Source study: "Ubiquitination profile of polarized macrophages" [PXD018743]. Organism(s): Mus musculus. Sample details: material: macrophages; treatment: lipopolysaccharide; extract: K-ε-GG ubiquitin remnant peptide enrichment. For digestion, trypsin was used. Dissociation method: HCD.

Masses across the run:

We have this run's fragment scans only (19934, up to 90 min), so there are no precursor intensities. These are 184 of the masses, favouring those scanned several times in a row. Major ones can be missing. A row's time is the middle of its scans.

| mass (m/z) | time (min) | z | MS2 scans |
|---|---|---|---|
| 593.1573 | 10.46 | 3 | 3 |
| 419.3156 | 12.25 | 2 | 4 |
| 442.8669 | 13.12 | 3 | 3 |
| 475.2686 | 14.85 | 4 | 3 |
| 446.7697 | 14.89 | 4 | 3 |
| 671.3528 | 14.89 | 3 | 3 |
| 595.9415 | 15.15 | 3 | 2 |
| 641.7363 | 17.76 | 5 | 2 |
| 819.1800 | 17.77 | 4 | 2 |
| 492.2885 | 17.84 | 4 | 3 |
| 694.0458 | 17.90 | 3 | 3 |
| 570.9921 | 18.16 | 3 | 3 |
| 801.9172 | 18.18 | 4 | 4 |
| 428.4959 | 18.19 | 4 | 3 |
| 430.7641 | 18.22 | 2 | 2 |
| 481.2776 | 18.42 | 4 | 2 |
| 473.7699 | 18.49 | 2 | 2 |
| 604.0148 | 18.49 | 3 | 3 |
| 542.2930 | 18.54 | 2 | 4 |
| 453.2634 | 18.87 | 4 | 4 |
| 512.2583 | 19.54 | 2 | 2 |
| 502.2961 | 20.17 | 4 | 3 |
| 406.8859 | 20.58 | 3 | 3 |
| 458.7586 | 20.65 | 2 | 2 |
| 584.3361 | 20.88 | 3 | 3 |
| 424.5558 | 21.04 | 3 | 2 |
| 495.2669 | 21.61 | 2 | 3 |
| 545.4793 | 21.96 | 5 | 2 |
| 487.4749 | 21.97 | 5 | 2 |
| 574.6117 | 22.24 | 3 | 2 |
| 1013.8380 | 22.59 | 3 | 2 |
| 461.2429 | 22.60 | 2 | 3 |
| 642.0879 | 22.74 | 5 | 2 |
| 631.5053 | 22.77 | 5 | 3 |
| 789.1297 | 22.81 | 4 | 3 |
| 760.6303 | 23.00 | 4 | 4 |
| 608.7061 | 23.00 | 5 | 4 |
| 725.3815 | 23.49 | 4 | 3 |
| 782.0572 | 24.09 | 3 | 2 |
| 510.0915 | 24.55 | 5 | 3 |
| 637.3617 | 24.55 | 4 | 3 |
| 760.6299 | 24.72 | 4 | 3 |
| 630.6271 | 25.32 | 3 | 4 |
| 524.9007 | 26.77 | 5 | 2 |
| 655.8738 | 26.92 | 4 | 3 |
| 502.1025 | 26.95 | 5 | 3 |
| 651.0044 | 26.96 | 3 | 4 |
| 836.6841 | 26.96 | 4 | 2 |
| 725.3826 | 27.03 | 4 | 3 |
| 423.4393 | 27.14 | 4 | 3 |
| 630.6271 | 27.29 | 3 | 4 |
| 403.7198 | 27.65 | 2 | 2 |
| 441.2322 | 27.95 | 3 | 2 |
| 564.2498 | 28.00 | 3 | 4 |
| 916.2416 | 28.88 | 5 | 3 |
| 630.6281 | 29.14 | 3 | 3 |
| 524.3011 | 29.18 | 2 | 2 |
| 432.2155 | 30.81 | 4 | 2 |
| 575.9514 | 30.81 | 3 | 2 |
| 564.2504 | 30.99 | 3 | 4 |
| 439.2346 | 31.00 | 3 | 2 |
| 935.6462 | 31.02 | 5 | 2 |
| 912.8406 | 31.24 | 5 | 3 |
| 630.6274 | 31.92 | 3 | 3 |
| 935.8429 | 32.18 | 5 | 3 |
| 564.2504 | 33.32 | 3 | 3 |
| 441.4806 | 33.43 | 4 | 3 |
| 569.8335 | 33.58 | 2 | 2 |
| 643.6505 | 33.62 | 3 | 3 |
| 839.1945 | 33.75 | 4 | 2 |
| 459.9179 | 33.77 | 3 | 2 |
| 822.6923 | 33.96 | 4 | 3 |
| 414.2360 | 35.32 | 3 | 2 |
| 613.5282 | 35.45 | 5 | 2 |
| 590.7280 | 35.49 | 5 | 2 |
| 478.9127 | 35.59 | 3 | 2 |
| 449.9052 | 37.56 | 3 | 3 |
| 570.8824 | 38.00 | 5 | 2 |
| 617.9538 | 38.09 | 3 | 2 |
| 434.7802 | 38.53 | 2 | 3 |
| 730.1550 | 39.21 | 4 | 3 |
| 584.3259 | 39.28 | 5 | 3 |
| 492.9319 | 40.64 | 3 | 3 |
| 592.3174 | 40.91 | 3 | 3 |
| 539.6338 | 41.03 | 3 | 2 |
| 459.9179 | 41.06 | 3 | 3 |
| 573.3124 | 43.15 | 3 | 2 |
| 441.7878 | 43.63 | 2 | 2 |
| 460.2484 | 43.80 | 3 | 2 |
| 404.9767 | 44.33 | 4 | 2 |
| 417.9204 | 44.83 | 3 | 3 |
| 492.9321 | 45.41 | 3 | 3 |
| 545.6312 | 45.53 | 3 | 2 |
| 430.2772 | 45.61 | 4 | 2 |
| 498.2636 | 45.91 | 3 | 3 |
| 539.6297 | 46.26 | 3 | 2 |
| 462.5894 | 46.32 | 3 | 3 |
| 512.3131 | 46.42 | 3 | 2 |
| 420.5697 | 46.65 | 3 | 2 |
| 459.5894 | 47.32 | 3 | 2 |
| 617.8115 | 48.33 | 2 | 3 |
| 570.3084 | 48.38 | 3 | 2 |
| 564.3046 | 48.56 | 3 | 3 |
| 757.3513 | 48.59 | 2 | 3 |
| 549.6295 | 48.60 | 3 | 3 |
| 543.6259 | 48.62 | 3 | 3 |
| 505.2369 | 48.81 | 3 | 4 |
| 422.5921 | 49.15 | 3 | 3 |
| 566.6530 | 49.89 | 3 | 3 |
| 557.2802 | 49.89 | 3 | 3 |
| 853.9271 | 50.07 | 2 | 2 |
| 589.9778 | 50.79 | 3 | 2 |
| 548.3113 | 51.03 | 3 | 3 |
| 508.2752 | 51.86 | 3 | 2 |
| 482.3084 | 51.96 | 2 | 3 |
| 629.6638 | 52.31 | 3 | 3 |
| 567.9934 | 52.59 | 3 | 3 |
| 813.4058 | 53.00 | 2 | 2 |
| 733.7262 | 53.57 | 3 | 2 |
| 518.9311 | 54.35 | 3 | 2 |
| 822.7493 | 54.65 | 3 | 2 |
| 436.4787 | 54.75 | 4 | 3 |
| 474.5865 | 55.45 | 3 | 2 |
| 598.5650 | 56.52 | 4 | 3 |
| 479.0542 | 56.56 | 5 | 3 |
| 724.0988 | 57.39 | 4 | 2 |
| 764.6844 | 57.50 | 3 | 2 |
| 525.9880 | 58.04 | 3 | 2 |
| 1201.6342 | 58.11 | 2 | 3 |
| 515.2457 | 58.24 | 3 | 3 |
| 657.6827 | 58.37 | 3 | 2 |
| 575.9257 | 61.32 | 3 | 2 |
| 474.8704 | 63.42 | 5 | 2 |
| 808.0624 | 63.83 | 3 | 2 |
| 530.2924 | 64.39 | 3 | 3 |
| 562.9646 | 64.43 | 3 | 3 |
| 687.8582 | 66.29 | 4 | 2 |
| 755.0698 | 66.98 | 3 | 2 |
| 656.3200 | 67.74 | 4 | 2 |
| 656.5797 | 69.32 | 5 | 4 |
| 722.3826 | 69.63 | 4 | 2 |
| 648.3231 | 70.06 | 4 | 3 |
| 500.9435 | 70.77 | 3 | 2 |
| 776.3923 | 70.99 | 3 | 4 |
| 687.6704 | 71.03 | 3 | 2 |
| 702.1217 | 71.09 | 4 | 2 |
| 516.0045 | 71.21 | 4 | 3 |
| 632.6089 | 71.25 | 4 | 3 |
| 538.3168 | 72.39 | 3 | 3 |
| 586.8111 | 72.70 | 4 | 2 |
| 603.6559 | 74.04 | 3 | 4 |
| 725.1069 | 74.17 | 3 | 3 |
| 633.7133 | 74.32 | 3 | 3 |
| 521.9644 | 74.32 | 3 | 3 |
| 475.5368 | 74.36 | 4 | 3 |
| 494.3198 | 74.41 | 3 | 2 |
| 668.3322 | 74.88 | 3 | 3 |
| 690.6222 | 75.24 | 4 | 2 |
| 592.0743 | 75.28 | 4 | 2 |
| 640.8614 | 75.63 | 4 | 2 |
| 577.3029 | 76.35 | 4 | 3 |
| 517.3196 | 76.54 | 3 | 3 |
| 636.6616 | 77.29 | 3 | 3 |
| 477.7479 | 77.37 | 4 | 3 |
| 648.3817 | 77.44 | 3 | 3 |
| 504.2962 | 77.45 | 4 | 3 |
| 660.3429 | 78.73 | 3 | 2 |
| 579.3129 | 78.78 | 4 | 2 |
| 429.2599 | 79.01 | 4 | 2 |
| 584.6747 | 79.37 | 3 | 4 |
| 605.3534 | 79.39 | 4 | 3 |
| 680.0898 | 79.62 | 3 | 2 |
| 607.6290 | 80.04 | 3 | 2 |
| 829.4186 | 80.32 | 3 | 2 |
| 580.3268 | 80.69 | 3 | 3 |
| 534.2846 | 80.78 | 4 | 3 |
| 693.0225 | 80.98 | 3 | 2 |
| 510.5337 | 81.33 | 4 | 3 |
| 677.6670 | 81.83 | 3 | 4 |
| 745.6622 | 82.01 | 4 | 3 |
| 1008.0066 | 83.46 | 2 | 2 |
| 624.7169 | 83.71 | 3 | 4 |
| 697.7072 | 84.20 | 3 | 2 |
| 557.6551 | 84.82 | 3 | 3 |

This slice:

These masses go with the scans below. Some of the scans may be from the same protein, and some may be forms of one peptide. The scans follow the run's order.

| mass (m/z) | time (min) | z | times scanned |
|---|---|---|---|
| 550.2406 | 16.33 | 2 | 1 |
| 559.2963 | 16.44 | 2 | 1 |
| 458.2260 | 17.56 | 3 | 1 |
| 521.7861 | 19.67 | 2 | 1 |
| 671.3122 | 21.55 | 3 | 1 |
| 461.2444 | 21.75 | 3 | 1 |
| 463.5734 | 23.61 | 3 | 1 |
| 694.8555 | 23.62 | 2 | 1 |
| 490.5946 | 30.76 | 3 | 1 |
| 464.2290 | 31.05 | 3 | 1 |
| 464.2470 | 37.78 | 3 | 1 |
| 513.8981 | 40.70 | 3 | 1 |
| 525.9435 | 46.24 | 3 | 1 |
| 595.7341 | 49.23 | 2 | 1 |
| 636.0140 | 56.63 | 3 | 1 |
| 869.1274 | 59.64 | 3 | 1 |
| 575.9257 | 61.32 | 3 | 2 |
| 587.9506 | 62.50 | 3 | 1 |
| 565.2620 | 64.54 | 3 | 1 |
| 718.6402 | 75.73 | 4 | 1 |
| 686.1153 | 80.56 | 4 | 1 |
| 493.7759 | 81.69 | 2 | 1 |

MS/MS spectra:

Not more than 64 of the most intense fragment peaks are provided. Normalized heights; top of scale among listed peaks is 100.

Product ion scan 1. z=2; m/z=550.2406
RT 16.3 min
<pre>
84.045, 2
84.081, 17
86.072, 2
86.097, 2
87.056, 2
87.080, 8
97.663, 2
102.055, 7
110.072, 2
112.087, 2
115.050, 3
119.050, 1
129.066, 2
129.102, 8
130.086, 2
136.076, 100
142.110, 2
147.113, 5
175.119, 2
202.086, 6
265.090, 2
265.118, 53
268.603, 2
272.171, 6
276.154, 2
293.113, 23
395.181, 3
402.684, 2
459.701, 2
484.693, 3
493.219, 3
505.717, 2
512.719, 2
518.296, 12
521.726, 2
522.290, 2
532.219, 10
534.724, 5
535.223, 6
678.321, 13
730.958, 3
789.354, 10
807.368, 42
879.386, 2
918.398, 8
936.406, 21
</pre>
Proposed sequence: YEEC(+57.02)K(+114.04)EK [99%]
Protein: Eukaryotic peptide chain release factor GTP-binding subunit ERF3A (Gspt1, Q8R050) (or a close relative)
Fragment matches: 147.113 = y1; 276.154 = y2; 518.296 = y3; 678.321 = y4; 807.368 = y5; 936.406 = y6; 293.113 = b2; 129.102 = y1-H2O; 130.086 = y1-NH3; 789.354 = y5-H2O; 395.181 = y5-H2O 2+; 918.398 = y6-H2O; 459.701 = y6-H2O 2+; 265.118 = a2; 532.219 = int(EC(+57.02)K(+114.04)); 84.045 = immonium E-H2O; 84.081 = immonium K-NH3; 102.055 = immonium E; 136.076 = immonium Y

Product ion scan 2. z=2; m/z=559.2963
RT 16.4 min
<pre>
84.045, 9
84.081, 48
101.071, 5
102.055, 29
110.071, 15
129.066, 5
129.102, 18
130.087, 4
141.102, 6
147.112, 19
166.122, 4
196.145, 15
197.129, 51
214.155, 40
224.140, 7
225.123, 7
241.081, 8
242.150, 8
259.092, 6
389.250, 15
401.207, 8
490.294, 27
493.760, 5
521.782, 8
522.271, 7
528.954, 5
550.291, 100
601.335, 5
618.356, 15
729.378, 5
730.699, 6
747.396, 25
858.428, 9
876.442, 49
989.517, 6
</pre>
Proposed sequence: QIEEQTK(+114.04)K [99%]
Protein: Moesin (Msn, P26041)
Fragment matches: 147.112 = y1; 389.250 = y2; 490.294 = y3; 618.356 = y4; 747.396 = y5; 876.442 = y6; 989.517 = y7; 242.150 = b2; 129.102 = y1-H2O; 130.087 = y1-NH3; 601.335 = y4-NH3; 729.378 = y5-H2O; 858.428 = y6-H2O; 224.140 = b2-H2O; 225.123 = b2-NH3; 101.071 = a1; 214.155 = a2; 550.291 = precursor-H2O 2+; 241.081 = int(EE-H2O); 259.092 = int(EE); 84.045 = immonium E-H2O; 84.081 = immonium K-NH3; 102.055 = immonium E

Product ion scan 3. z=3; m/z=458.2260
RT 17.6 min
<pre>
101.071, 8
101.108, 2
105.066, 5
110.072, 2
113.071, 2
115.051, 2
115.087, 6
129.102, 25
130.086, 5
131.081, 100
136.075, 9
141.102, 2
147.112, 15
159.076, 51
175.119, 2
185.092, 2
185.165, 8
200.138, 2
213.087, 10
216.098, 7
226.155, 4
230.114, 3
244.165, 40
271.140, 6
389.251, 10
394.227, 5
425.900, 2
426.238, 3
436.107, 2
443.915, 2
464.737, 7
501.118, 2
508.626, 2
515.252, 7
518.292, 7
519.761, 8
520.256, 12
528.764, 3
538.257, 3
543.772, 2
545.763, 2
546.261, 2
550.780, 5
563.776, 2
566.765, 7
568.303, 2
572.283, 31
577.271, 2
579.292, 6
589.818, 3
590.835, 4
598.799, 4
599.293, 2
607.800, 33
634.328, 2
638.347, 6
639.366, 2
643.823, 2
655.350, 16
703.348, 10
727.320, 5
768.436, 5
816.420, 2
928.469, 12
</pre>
Proposed sequence: SAASQC(+57.02)LHEK(+114.04)K [99%]
Protein: Interleukin-1 receptor-associated kinase 4 (Irak4, Q8R4K2)
Fragment matches: 147.112 = y1; 389.251 = y2; 518.292 = y3; 655.350 = y4; 768.436 = y5; 928.469 = y6; 464.737 = y6 2+; 528.764 = y7 2+; 572.283 = y8 2+; 607.800 = y9 2+; 159.076 = b2; 230.114 = b3; 129.102 = y1-H2O; 130.086 = y1-NH3; 519.761 = y7-H2O 2+; 520.256 = y7-NH3 2+; 598.799 = y9-H2O 2+; 599.293 = y9-NH3 2+; 131.081 = a2; 216.098 = int(SQ); 101.071 = immonium Q; 101.108 = immonium K; 110.072 = immonium H

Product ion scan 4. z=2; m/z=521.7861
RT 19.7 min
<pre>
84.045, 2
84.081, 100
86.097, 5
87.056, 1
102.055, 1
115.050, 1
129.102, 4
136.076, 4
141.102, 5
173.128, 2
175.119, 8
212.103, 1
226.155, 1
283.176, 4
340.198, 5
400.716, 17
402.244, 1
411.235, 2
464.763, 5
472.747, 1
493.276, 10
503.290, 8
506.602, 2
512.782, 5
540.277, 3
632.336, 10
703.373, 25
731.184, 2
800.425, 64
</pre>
Proposed sequence: K(+114.04)PAETNLR [99%]
Protein: Glutamine synthetase (Glul, P15105)
Fragment matches: 175.119 = y1; 402.244 = y3; 503.290 = y4; 632.336 = y5; 703.373 = y6; 800.425 = y7; 400.716 = y7 2+; 340.198 = b2; 411.235 = b3; 540.277 = b4; 512.782 = precursor-H2O 2+; 84.045 = immonium E-H2O; 86.097 = immonium L/I; 87.056 = immonium N; 102.055 = immonium E

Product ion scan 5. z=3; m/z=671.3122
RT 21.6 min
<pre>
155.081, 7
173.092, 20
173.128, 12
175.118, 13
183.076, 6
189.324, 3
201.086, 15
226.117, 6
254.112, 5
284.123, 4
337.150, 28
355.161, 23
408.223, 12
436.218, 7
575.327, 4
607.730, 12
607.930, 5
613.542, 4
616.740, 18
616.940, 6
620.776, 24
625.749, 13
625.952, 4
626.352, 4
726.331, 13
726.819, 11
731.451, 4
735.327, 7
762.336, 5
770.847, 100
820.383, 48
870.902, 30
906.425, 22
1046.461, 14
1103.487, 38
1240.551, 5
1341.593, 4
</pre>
Proposed sequence: EAATVAQTHGPC(+57.02)QEK(+114.04)DR [99%]
Protein: Interleukin-1 receptor-associated kinase 4 (Irak4, Q8R4K2)
Fragment matches: 175.118 = y1; 1046.461 = y7; 1103.487 = y8; 1240.551 = y9; 620.776 = y9 2+; 1341.593 = y10; 735.327 = y11 2+; 770.847 = y12 2+; 820.383 = y13 2+; 870.902 = y14 2+; 906.425 = y15 2+; 201.086 = b2; 726.819 = y11-NH3 2+; 762.336 = y12-NH3 2+; 183.076 = b2-H2O; 254.112 = b3-H2O; 355.161 = b4-H2O; 173.092 = a2; 155.081 = int(GP)

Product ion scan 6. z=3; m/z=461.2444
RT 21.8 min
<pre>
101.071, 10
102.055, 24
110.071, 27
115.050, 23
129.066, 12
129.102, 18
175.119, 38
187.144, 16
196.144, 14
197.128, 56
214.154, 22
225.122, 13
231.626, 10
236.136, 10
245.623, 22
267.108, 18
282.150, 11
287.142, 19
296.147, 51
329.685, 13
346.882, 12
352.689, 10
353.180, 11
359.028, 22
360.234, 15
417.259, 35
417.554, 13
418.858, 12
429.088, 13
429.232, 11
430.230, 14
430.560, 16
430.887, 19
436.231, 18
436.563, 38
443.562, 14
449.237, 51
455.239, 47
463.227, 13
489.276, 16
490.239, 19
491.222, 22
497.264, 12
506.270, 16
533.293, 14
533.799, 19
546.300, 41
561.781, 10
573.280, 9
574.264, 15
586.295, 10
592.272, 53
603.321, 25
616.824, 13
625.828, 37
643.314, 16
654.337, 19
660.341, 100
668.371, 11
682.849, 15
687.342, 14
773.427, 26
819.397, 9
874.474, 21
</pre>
Proposed sequence: QIEHTLNEK(+114.04)R [99%]
Protein: cAMP-dependent protein kinase catalytic subunit beta (Prkacb, P68181) (or a close relative)
Fragment matches: 175.119 = y1; 417.259 = y2; 546.300 = y3; 660.341 = y4; 773.427 = y5; 874.474 = y6; 506.270 = y7 2+; 643.314 = y4-NH3; 429.232 = y6-NH3 2+; 497.264 = y7-H2O 2+; 561.781 = y8-H2O 2+; 225.122 = b2-NH3; 353.180 = b3-H2O; 490.239 = b4-H2O; 491.222 = b4-NH3; 245.623 = b4-H2O 2+; 592.272 = b5-NH3; 296.147 = b5-H2O 2+; 352.689 = b6-H2O 2+; 819.397 = b7-NH3; 101.071 = a1; 214.154 = a2; 455.239 = precursor-H2O 3+; 267.108 = int(EH); 102.055 = immonium E; 110.071 = immonium H

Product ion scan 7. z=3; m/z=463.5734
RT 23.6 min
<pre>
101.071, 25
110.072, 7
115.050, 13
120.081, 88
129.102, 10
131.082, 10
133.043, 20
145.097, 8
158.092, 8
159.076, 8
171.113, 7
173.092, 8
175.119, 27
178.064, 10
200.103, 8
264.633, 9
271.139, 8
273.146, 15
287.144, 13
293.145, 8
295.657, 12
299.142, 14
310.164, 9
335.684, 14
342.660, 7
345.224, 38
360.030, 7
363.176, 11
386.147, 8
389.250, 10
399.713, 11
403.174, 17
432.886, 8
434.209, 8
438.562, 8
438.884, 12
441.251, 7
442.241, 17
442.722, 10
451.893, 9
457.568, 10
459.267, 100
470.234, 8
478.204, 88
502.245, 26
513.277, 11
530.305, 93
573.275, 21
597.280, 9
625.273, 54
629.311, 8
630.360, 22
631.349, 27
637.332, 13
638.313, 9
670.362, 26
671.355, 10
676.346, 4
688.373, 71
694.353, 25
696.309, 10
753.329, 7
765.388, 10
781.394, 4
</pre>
Proposed sequence: C(+57.02)K(+114.04)VAQGTANGIR [99%]
Protein: Interleukin-1 receptor-associated kinase 4 (Irak4, Q8R4K2)
Fragment matches: 175.119 = y1; 345.224 = y3; 459.267 = y4; 530.305 = y5; 631.349 = y6; 688.373 = y7; 403.174 = b2; 502.245 = b3; 573.275 = b4; 287.144 = b4 2+; 158.092 = y1-NH3; 442.241 = y4-NH3; 513.277 = y5-NH3; 670.362 = y7-H2O; 335.684 = y7-H2O 2+; 399.713 = y8-H2O 2+; 386.147 = b2-NH3; 342.660 = b5-NH3 2+; 133.043 = a1; 457.568 = precursor-H2O 3+; 131.082 = int(GT-CO); 145.097 = int(TA-CO); 159.076 = int(GT); 171.113 = int(VA); 173.092 = int(TA); 200.103 = int(AQ); 101.071 = immonium Q

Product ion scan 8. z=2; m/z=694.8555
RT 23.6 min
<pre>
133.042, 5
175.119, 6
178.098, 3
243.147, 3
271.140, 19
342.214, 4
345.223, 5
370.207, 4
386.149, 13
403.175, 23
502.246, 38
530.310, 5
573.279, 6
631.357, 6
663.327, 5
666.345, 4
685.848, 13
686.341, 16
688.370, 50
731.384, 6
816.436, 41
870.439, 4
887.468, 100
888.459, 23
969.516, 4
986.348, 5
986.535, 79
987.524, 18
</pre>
The same neutral mass as scan 7, in a different charge state and at about the same time. Recurring here: that scan's b2, b3, b4, y1, y3, y5, y6 and y7.
Proposed sequence: C(+57.02)K(+114.04)VAQGTANGIR [99%]
Protein: Interleukin-1 receptor-associated kinase 4 (Irak4, Q8R4K2)
Fragment matches: 175.119 = y1; 345.223 = y3; 530.310 = y5; 631.357 = y6; 688.370 = y7; 816.436 = y8; 887.468 = y9; 986.535 = y10; 403.175 = b2; 502.246 = b3; 573.279 = b4; 870.439 = y9-NH3; 969.516 = y10-NH3; 386.149 = b2-NH3; 133.042 = a1; 685.848 = precursor-H2O 2+; 686.341 = precursor-NH3 2+; 342.214 = int(K(+114.04)V)

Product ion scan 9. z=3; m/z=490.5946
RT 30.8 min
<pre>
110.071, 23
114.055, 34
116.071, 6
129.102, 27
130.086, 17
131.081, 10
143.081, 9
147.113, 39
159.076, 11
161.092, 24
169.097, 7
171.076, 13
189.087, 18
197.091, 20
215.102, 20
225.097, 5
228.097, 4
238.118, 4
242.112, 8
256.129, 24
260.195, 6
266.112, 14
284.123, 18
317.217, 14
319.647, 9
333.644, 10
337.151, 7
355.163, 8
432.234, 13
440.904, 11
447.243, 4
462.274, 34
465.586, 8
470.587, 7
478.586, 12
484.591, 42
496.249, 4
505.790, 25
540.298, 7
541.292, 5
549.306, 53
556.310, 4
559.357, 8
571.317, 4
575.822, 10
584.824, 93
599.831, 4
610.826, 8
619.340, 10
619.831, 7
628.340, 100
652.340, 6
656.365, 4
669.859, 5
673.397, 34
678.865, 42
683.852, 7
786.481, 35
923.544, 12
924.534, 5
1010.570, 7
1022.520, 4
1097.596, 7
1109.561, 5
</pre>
Proposed sequence: (+42.01)-ATSASSHLNK(+114.04)GIK [99%]
Protein: Glutamine synthetase (Glul, P15105)
Fragment matches: 147.113 = y1; 260.195 = y2; 317.217 = y3; 559.357 = y4; 673.397 = y5; 786.481 = y6; 923.544 = y7; 462.274 = y7 2+; 1010.570 = y8; 505.790 = y8 2+; 1097.596 = y9; 549.306 = y9 2+; 584.824 = y10 2+; 628.340 = y11 2+; 678.865 = y12 2+; 114.055 = b1; 215.102 = b2; 129.102 = y1-H2O; 130.086 = y1-NH3; 656.365 = y5-NH3; 540.298 = y9-H2O 2+; 575.822 = y10-H2O 2+; 619.340 = y11-H2O 2+; 619.831 = y11-NH3 2+; 669.859 = y12-H2O 2+; 197.091 = b2-H2O; 284.123 = b3-H2O; 355.163 = b4-H2O; 333.644 = b7-H2O 2+; 484.591 = precursor-H2O 3+; 131.081 = int(SA-CO); 159.076 = int(SA); 161.092 = int(TS-CO); 171.076 = int(TS-H2O); 189.087 = int(TS); 225.097 = int(SH); 110.071 = immonium H

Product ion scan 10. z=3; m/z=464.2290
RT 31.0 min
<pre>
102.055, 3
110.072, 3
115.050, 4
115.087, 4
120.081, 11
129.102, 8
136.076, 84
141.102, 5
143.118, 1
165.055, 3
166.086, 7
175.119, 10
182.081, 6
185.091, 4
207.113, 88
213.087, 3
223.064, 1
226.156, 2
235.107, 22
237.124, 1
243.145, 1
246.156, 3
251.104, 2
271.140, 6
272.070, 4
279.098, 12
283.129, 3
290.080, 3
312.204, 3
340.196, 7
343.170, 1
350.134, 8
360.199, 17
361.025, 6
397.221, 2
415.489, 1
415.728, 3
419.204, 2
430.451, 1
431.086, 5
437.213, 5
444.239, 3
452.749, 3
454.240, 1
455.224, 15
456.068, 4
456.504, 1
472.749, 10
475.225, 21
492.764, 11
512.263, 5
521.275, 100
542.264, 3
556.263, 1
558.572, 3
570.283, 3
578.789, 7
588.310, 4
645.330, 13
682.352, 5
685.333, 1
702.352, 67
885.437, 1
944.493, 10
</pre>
Proposed sequence: AYDPK(+114.04)GGLDNAR [99%]
Protein: Glutamine synthetase (Glul, P15105)
Fragment matches: 175.119 = y1; 246.156 = y2; 360.199 = y3; 475.225 = y4; 588.310 = y5; 645.330 = y6; 702.352 = y7; 944.493 = y8; 472.749 = y8 2+; 521.275 = y9 2+; 578.789 = y10 2+; 235.107 = b2; 350.134 = b3; 343.170 = y3-NH3; 207.113 = a2; 115.050 = int(GG); 185.091 = int(DP-CO); 213.087 = int(DP); 251.104 = int(YD-CO); 279.098 = int(YD); 312.204 = int(PK(+114.04)-CO); 340.196 = int(PK(+114.04)); 397.221 = int(PK(+114.04)G); 454.240 = int(PK(+114.04)GG); 455.224 = int(DPK(+114.04)); 682.352 = int(PK(+114.04)GGLD); 136.076 = immonium Y

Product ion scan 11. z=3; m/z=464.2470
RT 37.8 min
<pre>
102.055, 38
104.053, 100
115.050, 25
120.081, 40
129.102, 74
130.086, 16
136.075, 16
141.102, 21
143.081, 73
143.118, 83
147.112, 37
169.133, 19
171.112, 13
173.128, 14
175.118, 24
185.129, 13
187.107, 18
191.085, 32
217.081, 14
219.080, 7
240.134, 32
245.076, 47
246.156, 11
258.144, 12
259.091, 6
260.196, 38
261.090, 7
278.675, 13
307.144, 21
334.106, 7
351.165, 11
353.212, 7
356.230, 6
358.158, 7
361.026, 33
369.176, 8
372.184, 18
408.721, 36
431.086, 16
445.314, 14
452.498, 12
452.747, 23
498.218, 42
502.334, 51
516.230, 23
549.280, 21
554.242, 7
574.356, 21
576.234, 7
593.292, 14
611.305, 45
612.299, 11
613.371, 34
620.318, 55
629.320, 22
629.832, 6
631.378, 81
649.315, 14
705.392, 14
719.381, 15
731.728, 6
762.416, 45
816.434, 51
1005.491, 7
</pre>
Proposed sequence: EKEELMEK(+114.04)LK [99%]
Protein: Moesin (Msn, P26041)
Fragment matches: 147.112 = y1; 260.196 = y2; 502.334 = y3; 631.378 = y4; 762.416 = y5; 258.144 = b2; 516.230 = b4; 629.320 = b5; 129.102 = y1-H2O; 130.086 = y1-NH3; 613.371 = y4-H2O; 240.134 = b2-H2O; 369.176 = b3-H2O; 498.218 = b4-H2O; 611.305 = b5-H2O; 102.055 = a1; 104.053 = immonium M

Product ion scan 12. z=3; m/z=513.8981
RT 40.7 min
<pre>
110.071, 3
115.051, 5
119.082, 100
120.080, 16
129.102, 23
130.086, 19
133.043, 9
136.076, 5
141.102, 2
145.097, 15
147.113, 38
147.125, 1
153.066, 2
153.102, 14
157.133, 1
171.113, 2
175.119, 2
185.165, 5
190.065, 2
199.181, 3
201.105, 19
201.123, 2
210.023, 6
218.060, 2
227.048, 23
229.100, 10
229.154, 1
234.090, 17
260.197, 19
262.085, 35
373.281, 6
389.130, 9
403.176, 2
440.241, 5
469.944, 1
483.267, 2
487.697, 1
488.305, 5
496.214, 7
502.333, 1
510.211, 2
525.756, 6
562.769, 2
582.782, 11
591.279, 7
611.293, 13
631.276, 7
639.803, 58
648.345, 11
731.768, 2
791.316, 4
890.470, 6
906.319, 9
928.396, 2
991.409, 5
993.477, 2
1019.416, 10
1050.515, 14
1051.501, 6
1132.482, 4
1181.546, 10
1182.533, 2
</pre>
Proposed sequence: TC(+57.02)PMC(+57.02)K(+114.04)C(+57.02)DILK [99%]
Protein: E3 ubiquitin-protein ligase RNF128 (Rnf128, Q9D304) (or a close relative)
Fragment matches: 147.113 = y1; 260.197 = y2; 373.281 = y3; 488.305 = y4; 890.470 = y6; 1050.515 = y7; 525.756 = y7 2+; 1181.546 = y8; 591.279 = y8 2+; 639.803 = y9 2+; 262.085 = b2; 129.102 = y1-H2O; 130.086 = y1-NH3; 234.090 = a2; 389.130 = int(C(+57.02)PM); 906.319 = int(PMC(+57.02)K(+114.04)C(+57.02)D); 133.043 = immonium C(cam)

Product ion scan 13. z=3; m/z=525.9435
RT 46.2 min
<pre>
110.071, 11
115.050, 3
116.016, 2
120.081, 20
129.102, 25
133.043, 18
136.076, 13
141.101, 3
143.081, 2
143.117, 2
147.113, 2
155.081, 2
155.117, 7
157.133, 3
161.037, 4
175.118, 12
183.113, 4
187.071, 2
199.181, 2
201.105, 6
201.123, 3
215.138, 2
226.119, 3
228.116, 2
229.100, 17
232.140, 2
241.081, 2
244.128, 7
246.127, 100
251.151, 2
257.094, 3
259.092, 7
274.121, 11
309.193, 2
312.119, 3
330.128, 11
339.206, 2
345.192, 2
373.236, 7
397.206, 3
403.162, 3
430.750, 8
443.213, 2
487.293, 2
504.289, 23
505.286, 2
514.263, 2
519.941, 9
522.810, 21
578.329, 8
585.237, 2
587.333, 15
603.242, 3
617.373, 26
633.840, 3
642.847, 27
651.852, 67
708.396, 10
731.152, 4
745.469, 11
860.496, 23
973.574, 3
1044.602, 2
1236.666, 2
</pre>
Proposed sequence: C(+57.02)IEEAIDKLSK(+114.04)R [99%]
Protein: Glutamine synthetase (Glul, P15105)
Fragment matches: 175.118 = y1; 504.289 = y3; 617.373 = y4; 309.193 = y4 2+; 745.469 = y5; 373.236 = y5 2+; 860.496 = y6; 430.750 = y6 2+; 973.574 = y7; 487.293 = y7 2+; 1044.602 = y8; 522.810 = y8 2+; 587.333 = y9 2+; 651.852 = y10 2+; 708.396 = y11 2+; 274.121 = b2; 403.162 = b3; 603.242 = b5; 578.329 = y9-H2O 2+; 642.847 = y10-H2O 2+; 585.237 = b5-H2O; 133.043 = a1; 246.127 = a2; 519.941 = precursor-H2O 3+; 183.113 = int(LS-H2O); 201.123 = int(LS); 241.081 = int(EE-H2O); 244.128 = int(DK); 259.092 = int(EE); 312.119 = int(EEA-H2O); 330.128 = int(EEA); 443.213 = int(IEEA)

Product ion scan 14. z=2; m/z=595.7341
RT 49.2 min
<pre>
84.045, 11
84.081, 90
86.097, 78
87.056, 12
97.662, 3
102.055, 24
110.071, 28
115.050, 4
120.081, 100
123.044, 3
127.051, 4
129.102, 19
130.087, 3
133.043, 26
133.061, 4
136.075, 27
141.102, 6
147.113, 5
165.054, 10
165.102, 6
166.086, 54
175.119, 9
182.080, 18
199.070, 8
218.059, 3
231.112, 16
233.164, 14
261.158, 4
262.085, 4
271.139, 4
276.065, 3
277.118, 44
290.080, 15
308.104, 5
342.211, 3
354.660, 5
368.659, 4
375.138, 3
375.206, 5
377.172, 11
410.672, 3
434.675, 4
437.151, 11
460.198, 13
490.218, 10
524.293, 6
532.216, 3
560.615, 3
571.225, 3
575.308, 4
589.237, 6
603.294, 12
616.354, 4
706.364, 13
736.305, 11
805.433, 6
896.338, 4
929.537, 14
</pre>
Proposed sequence: C(+57.02)GK(+114.04)EFC(+57.02)EF [99%]
Protein: cAMP-dependent protein kinase catalytic subunit beta (Prkacb, P68181)
Fragment matches: 166.086 = y1; 218.059 = b2; 460.198 = b3; 589.237 = b4; 736.305 = b5; 368.659 = b5 2+; 896.338 = b6; 277.118 = y2-H2O; 437.151 = y3-H2O; 571.225 = b4-H2O; 133.043 = a1; 84.045 = immonium E-H2O; 102.055 = immonium E; 120.081 = immonium F

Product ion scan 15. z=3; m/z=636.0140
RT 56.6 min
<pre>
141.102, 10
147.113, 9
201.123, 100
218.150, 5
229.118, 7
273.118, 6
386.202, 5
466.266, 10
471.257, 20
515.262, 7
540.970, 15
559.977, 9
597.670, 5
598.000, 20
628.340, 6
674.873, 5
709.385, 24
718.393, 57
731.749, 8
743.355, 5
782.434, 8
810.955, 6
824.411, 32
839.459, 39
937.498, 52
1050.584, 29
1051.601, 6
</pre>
Proposed sequence: DIK(+114.04)SANILLDKDFTAK [99%]
Protein: Interleukin-1 receptor-associated kinase 4 (Irak4, Q8R4K2)
Fragment matches: 147.113 = y1; 218.150 = y2; 466.266 = y4; 709.385 = y6; 824.411 = y7; 937.498 = y8; 1050.584 = y9; 674.873 = y12 2+; 718.393 = y13 2+; 839.459 = y14 2+; 559.977 = y14 3+; 597.670 = y15 3+; 229.118 = b2; 471.257 = b3; 201.123 = a2; 273.118 = int(SAN); 386.202 = int(SANI)

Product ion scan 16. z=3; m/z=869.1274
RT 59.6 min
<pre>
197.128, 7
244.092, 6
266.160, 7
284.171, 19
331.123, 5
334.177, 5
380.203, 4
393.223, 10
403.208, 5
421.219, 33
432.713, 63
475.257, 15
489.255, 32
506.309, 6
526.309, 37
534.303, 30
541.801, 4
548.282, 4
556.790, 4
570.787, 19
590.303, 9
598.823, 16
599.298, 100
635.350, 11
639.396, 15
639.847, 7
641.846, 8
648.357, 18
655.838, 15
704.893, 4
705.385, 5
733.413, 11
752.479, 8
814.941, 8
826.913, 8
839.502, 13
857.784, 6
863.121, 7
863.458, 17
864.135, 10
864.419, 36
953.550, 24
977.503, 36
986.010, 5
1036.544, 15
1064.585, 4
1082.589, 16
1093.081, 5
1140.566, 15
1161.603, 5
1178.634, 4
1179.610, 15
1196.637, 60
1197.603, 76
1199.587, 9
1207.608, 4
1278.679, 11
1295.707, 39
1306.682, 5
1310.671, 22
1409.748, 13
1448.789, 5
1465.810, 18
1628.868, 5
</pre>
Proposed sequence: no confident match

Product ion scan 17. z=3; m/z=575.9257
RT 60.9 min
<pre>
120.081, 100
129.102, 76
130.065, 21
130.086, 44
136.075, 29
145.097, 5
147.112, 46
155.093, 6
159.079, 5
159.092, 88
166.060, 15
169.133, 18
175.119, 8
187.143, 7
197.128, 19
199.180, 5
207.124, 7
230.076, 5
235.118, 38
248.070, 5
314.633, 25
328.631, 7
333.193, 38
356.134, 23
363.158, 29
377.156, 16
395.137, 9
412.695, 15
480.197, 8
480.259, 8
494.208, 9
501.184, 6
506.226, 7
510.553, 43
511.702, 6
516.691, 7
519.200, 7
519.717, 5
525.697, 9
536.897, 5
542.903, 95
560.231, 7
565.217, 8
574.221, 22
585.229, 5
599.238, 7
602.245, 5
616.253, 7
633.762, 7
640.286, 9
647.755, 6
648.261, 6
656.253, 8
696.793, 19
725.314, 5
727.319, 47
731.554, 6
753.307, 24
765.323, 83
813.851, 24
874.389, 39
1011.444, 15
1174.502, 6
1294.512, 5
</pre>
Proposed sequence: VPHW(+31.99)YHFSC(+57.02)FWK [90%]
Protein: Poly [ADP-ribose] polymerase 1 (Parp1, P11103)
Fragment matches: 147.112 = y1; 333.193 = y2; 480.259 = y3; 640.286 = y4; 727.319 = y5; 874.389 = y6; 1011.444 = y7; 506.226 = y7 2+; 1174.502 = y8; 696.793 = y9 2+; 765.323 = y10 2+; 510.553 = y10 3+; 813.851 = y11 2+; 542.903 = y11 3+; 197.128 = b2; 129.102 = y1-H2O; 130.086 = y1-NH3; 169.133 = a2; 207.124 = int(PH-CO); 235.118 = int(PH); 248.070 = int(SC(+57.02)); 356.134 = int(HW(+31.99)); 395.137 = int(FSC(+57.02)); 519.200 = int(HW(+31.99)Y); 616.253 = int(PHW(+31.99)Y); 656.253 = int(HW(+31.99)YH); 753.307 = int(PHW(+31.99)YH); 120.081 = immonium F; 136.075 = immonium Y; 159.092 = immonium W

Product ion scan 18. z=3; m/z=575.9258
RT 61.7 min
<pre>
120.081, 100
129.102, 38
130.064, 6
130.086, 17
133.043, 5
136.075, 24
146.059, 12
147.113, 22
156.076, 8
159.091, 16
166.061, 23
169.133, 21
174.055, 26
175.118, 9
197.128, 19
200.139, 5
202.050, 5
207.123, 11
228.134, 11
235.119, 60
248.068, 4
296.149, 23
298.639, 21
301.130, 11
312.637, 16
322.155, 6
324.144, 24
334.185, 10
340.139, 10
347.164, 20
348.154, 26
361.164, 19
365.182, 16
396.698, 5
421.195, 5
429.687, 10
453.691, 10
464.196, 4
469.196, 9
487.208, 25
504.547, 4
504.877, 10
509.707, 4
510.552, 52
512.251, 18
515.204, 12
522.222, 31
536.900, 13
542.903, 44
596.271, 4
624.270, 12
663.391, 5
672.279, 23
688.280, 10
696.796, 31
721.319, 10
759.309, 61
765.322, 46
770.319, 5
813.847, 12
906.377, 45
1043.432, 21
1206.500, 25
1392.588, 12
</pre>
The same precursor as scan 17. A modification may sit on another residue here, which would move the fragments between the two sites. Recurring here: that scan's b2, y1, y9 2+, y10 2+, y10 3+, y11 2+ and y11 3+.
Proposed sequence: VPHWYHFSC(+57.02)FW(+31.99)K [90%]
Protein: Poly [ADP-ribose] polymerase 1 (Parp1, P11103)
Fragment matches: 147.113 = y1; 365.182 = y2; 512.251 = y3; 672.279 = y4; 759.309 = y5; 906.377 = y6; 453.691 = y6 2+; 1043.432 = y7; 522.222 = y7 2+; 1206.500 = y8; 1392.588 = y9; 696.796 = y9 2+; 765.322 = y10 2+; 510.552 = y10 3+; 813.847 = y11 2+; 542.903 = y11 3+; 197.128 = b2; 334.185 = b3; 129.102 = y1-H2O; 130.086 = y1-NH3; 348.154 = y2-NH3; 688.280 = y9-NH3 2+; 169.133 = a2; 207.123 = int(PH-CO); 235.119 = int(PH); 248.068 = int(SC(+57.02)); 296.149 = int(HW-CO); 301.130 = int(YH); 324.144 = int(HW); 421.195 = int(PHW); 487.208 = int(HWY); 624.270 = int(HWYH); 721.319 = int(PHWYH); 120.081 = immonium F; 133.043 = immonium C(cam); 136.075 = immonium Y; 159.091 = immonium W

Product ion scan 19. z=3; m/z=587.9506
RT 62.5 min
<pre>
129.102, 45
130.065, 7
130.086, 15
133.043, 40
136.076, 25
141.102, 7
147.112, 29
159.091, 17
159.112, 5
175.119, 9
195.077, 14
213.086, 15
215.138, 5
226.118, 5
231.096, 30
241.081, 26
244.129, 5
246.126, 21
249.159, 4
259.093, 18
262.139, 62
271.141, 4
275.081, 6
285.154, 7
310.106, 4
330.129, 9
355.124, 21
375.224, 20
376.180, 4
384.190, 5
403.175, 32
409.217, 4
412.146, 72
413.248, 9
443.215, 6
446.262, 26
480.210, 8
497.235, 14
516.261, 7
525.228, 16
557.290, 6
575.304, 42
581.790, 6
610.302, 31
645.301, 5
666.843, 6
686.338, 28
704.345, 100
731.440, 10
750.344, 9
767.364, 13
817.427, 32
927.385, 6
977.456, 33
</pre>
Proposed sequence: EENGLK(+114.04)C(+57.02)IEEAIDK [99%]
Protein: Glutamine synthetase (Glul, P15105)
Fragment matches: 147.112 = y1; 262.139 = y2; 375.224 = y3; 446.262 = y4; 575.304 = y5; 704.345 = y6; 817.427 = y7; 409.217 = y7 2+; 977.456 = y8; 610.302 = y9 2+; 666.843 = y10 2+; 259.093 = b2; 129.102 = y1-H2O; 130.086 = y1-NH3; 244.129 = y2-H2O; 557.290 = y5-H2O; 686.338 = y6-H2O; 241.081 = b2-H2O; 355.124 = b3-H2O; 412.146 = b4-H2O; 525.228 = b5-H2O; 767.364 = b6-H2O; 384.190 = b6-H2O 2+; 231.096 = a2; 285.154 = int(NGL); 330.129 = int(EEA); 403.175 = int(K(+114.04)C(+57.02)); 413.248 = int(GLK(+114.04)); 443.215 = int(IEEA); 516.261 = int(LK(+114.04)C(+57.02)); 645.301 = int(K(+114.04)C(+57.02)IE); 133.043 = immonium C(cam)

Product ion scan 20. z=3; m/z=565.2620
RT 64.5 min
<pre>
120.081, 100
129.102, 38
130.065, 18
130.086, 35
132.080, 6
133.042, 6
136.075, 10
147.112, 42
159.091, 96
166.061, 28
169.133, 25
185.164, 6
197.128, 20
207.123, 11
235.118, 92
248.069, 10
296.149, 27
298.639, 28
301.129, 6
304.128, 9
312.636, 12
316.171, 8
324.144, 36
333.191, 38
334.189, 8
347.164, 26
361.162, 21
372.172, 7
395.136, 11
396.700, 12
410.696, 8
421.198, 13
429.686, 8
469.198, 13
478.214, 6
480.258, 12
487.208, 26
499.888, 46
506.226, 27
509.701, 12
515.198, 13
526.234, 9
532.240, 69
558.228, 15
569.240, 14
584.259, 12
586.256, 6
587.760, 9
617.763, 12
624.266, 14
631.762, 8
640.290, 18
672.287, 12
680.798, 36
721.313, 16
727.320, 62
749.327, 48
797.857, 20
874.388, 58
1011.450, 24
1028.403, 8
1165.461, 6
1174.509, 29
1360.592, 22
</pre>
Compared with scan 17, the neutral mass is about 31.99 Da lighter. Shared peaks include that scan's y2, y3, y4, y5, y6, y7, y7 2+ and y8. Moved by the same mass, divided by the ion's charge: scan 17's y9 2+ to 680.798, y10 2+ to 749.327, y10 3+ to 499.888, y11 2+ to 797.857, y11 3+ to 532.240.
Proposed sequence: VPHWYHFSC(+57.02)FWK [99%]
Protein: Poly [ADP-ribose] polymerase 1 (Parp1, P11103)
Fragment matches: 147.112 = y1; 333.191 = y2; 480.258 = y3; 640.290 = y4; 727.320 = y5; 874.388 = y6; 1011.450 = y7; 506.226 = y7 2+; 1174.509 = y8; 587.760 = y8 2+; 1360.592 = y9; 680.798 = y9 2+; 749.327 = y10 2+; 499.888 = y10 3+; 797.857 = y11 2+; 532.240 = y11 3+; 197.128 = b2; 334.189 = b3; 410.696 = b6 2+; 129.102 = y1-H2O; 130.086 = y1-NH3; 672.287 = b10-H2O 2+; 169.133 = a2; 207.123 = int(PH-CO); 235.118 = int(PH); 248.069 = int(SC(+57.02)); 296.149 = int(HW-CO); 301.129 = int(YH); 324.144 = int(HW); 395.136 = int(FSC(+57.02)); 421.198 = int(PHW); 487.208 = int(HWY); 584.259 = int(PHWY); 624.266 = int(HWYH); 721.313 = int(PHWYH); 120.081 = immonium F; 133.042 = immonium C(cam); 136.075 = immonium Y; 159.091 = immonium W

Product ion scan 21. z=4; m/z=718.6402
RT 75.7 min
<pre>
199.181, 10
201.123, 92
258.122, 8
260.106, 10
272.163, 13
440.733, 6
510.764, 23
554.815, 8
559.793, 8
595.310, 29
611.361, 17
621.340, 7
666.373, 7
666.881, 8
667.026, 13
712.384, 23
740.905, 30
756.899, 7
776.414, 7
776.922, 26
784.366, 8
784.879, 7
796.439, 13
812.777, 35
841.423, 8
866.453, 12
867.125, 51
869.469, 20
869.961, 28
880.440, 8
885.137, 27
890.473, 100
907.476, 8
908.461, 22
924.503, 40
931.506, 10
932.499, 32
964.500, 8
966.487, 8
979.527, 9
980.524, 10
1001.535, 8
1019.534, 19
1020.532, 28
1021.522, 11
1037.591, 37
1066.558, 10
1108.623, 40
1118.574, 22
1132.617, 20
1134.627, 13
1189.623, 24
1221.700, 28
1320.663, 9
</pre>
Proposed sequence: SLAYMRPLSIWAMQLALQQQQHKK selected as M+2 [99%]
Protein: Non-lysosomal glucosylceramidase (Gba2, Q69ZF3)
Fragment matches: 796.439 = y6; 924.503 = y7; 1037.591 = y8; 1108.623 = y9; 554.815 = y9 2+; 1221.700 = y10; 611.361 = y10 2+; 740.905 = y12 2+; 776.414 = y13 2+; 869.469 = y14 2+; 890.473 = y22 3+; 201.123 = b2; 272.163 = b3; 932.499 = b8; 1019.534 = b9; 1132.617 = b10; 907.476 = y7-NH3; 666.881 = y11-NH3 2+; 1001.535 = b9-H2O; 908.461 = b16-NH3 2+; 964.500 = b17-H2O 2+; 258.122 = int(WA); 260.106 = int(MQ); 776.922 = y13 2+ M+1; 1020.532 = b9 M+1

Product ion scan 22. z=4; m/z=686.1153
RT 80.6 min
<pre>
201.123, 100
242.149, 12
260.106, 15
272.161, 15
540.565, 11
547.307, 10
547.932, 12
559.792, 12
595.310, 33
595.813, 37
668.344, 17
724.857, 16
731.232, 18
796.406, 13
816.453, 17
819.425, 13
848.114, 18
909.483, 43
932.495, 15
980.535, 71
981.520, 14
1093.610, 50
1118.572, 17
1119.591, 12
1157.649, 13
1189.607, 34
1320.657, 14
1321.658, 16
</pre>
Proposed sequence: SLAYMRPLSIWAMQLALQQQQHK [90%]
Protein: Non-lysosomal glucosylceramidase (Gba2, Q69ZF3)
Fragment matches: 668.344 = y5; 796.406 = y6; 909.483 = y7; 980.535 = y8; 1093.610 = y9; 547.307 = y9 2+; 201.123 = b2; 272.161 = b3; 819.425 = b7; 932.495 = b8; 242.149 = int(QL); 260.106 = int(MQ)

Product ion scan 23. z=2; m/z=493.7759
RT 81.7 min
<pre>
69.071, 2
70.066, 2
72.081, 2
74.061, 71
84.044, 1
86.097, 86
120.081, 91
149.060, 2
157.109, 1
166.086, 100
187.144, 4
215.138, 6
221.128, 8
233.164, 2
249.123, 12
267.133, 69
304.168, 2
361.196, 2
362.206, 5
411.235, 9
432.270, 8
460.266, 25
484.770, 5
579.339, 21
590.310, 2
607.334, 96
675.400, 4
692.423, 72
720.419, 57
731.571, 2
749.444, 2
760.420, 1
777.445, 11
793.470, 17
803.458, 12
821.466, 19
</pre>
Proposed sequence: RGFVFITF [99%]
Protein: Heterogeneous nuclear ribonucleoprotein A/B (Hnrnpab, Q99020)
Fragment matches: 166.086 = y1; 267.133 = y2; 361.196 = b3; 460.266 = b4; 607.334 = b5; 304.168 = b5 2+; 720.419 = b6; 821.466 = b7; 411.235 = b7 2+; 249.123 = y2-H2O; 362.206 = y3-H2O; 590.310 = b5-NH3; 803.458 = b7-H2O; 432.270 = a4; 579.339 = a5; 692.423 = a6; 793.470 = a7; 484.770 = precursor-H2O 2+; 187.144 = int(IT-CO); 215.138 = int(IT); 72.081 = immonium V; 74.061 = immonium T; 86.097 = immonium L/I; 120.081 = immonium F

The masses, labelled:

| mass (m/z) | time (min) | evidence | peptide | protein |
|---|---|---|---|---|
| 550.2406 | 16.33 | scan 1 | YEEC(+57.02)K(+114.04)EK | Gspt1 (or a close relative) |
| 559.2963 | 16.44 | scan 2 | QIEEQTK(+114.04)K | Msn |
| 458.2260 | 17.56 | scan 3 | SAASQC(+57.02)LHEK(+114.04)K | Irak4 |
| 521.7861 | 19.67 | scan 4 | K(+114.04)PAETNLR | Glul |
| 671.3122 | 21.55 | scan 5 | EAATVAQTHGPC(+57.02)QEK(+114.04)DR | Irak4 |
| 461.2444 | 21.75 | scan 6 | QIEHTLNEK(+114.04)R | Prkacb (or a close relative) |
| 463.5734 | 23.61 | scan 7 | C(+57.02)K(+114.04)VAQGTANGIR | Irak4 |
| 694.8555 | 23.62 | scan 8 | C(+57.02)K(+114.04)VAQGTANGIR | Irak4 |
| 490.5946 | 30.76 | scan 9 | (+42.01)-ATSASSHLNK(+114.04)GIK | Glul |
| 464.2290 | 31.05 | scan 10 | AYDPK(+114.04)GGLDNAR | Glul |
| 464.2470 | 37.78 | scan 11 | EKEELMEK(+114.04)LK | Msn |
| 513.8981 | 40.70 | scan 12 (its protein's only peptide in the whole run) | TC(+57.02)PMC(+57.02)K(+114.04)C(+57.02)DILK | Rnf128 (or a close relative) (rests on one peptide) |
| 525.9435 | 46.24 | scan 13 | C(+57.02)IEEAIDKLSK(+114.04)R | Glul |
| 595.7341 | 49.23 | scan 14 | C(+57.02)GK(+114.04)EFC(+57.02)EF | Prkacb |
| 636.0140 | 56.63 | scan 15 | DIK(+114.04)SANILLDKDFTAK | Irak4 |
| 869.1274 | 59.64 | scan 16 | unlabelled | - |
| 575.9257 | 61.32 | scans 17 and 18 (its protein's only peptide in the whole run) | VPHWYHFSC(+57.02)FW(+31.99)K | Parp1 (rests on one peptide) |
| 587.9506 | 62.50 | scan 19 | EENGLK(+114.04)C(+57.02)IEEAIDK | Glul |
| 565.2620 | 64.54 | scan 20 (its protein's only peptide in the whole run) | VPHWYHFSC(+57.02)FWK | Parp1 (rests on one peptide) |
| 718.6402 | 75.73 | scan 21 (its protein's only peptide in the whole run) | SLAYMRPLSIWAMQLALQQQQHKK selected as M+2 | Gba2 (rests on one peptide) |
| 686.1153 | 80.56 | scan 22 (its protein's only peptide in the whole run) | SLAYMRPLSIWAMQLALQQQQHK | Gba2 (rests on one peptide) |
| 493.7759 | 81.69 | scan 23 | RGFVFITF | Hnrnpab |

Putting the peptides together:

- Scans 2 and 11: 2 peptides of Moesin (Msn, P26041). These scans cover residues 343-360 of its 577 residues.
- Scans 3, 5, 7, 8 and 15: 4 peptides of Interleukin-1 receptor-associated kinase 4 (Irak4, Q8R4K2). These scans cover residues 116-132, 289-300, 311-326 and 431-441 of its 459 residues.
- Scans 4, 9, 10, 13 and 19: 5 peptides of Glutamine synthetase (Glul, P15105). These scans cover residues 2-14, 107-114, 263-280 and 287-298 of its 373 residues.
- Scans 6 and 14: 2 peptides of cAMP-dependent protein kinase catalytic subunit beta (Prkacb, P68181). These scans cover residues 85-94 and 344-351 of its 351 residues. 1 of the peptides could also come from a close relative.
- Scans 21 and 22: 2 peptides of Non-lysosomal glucosylceramidase (Gba2, Q69ZF3). These scans cover residues 865-888 of its 918 residues.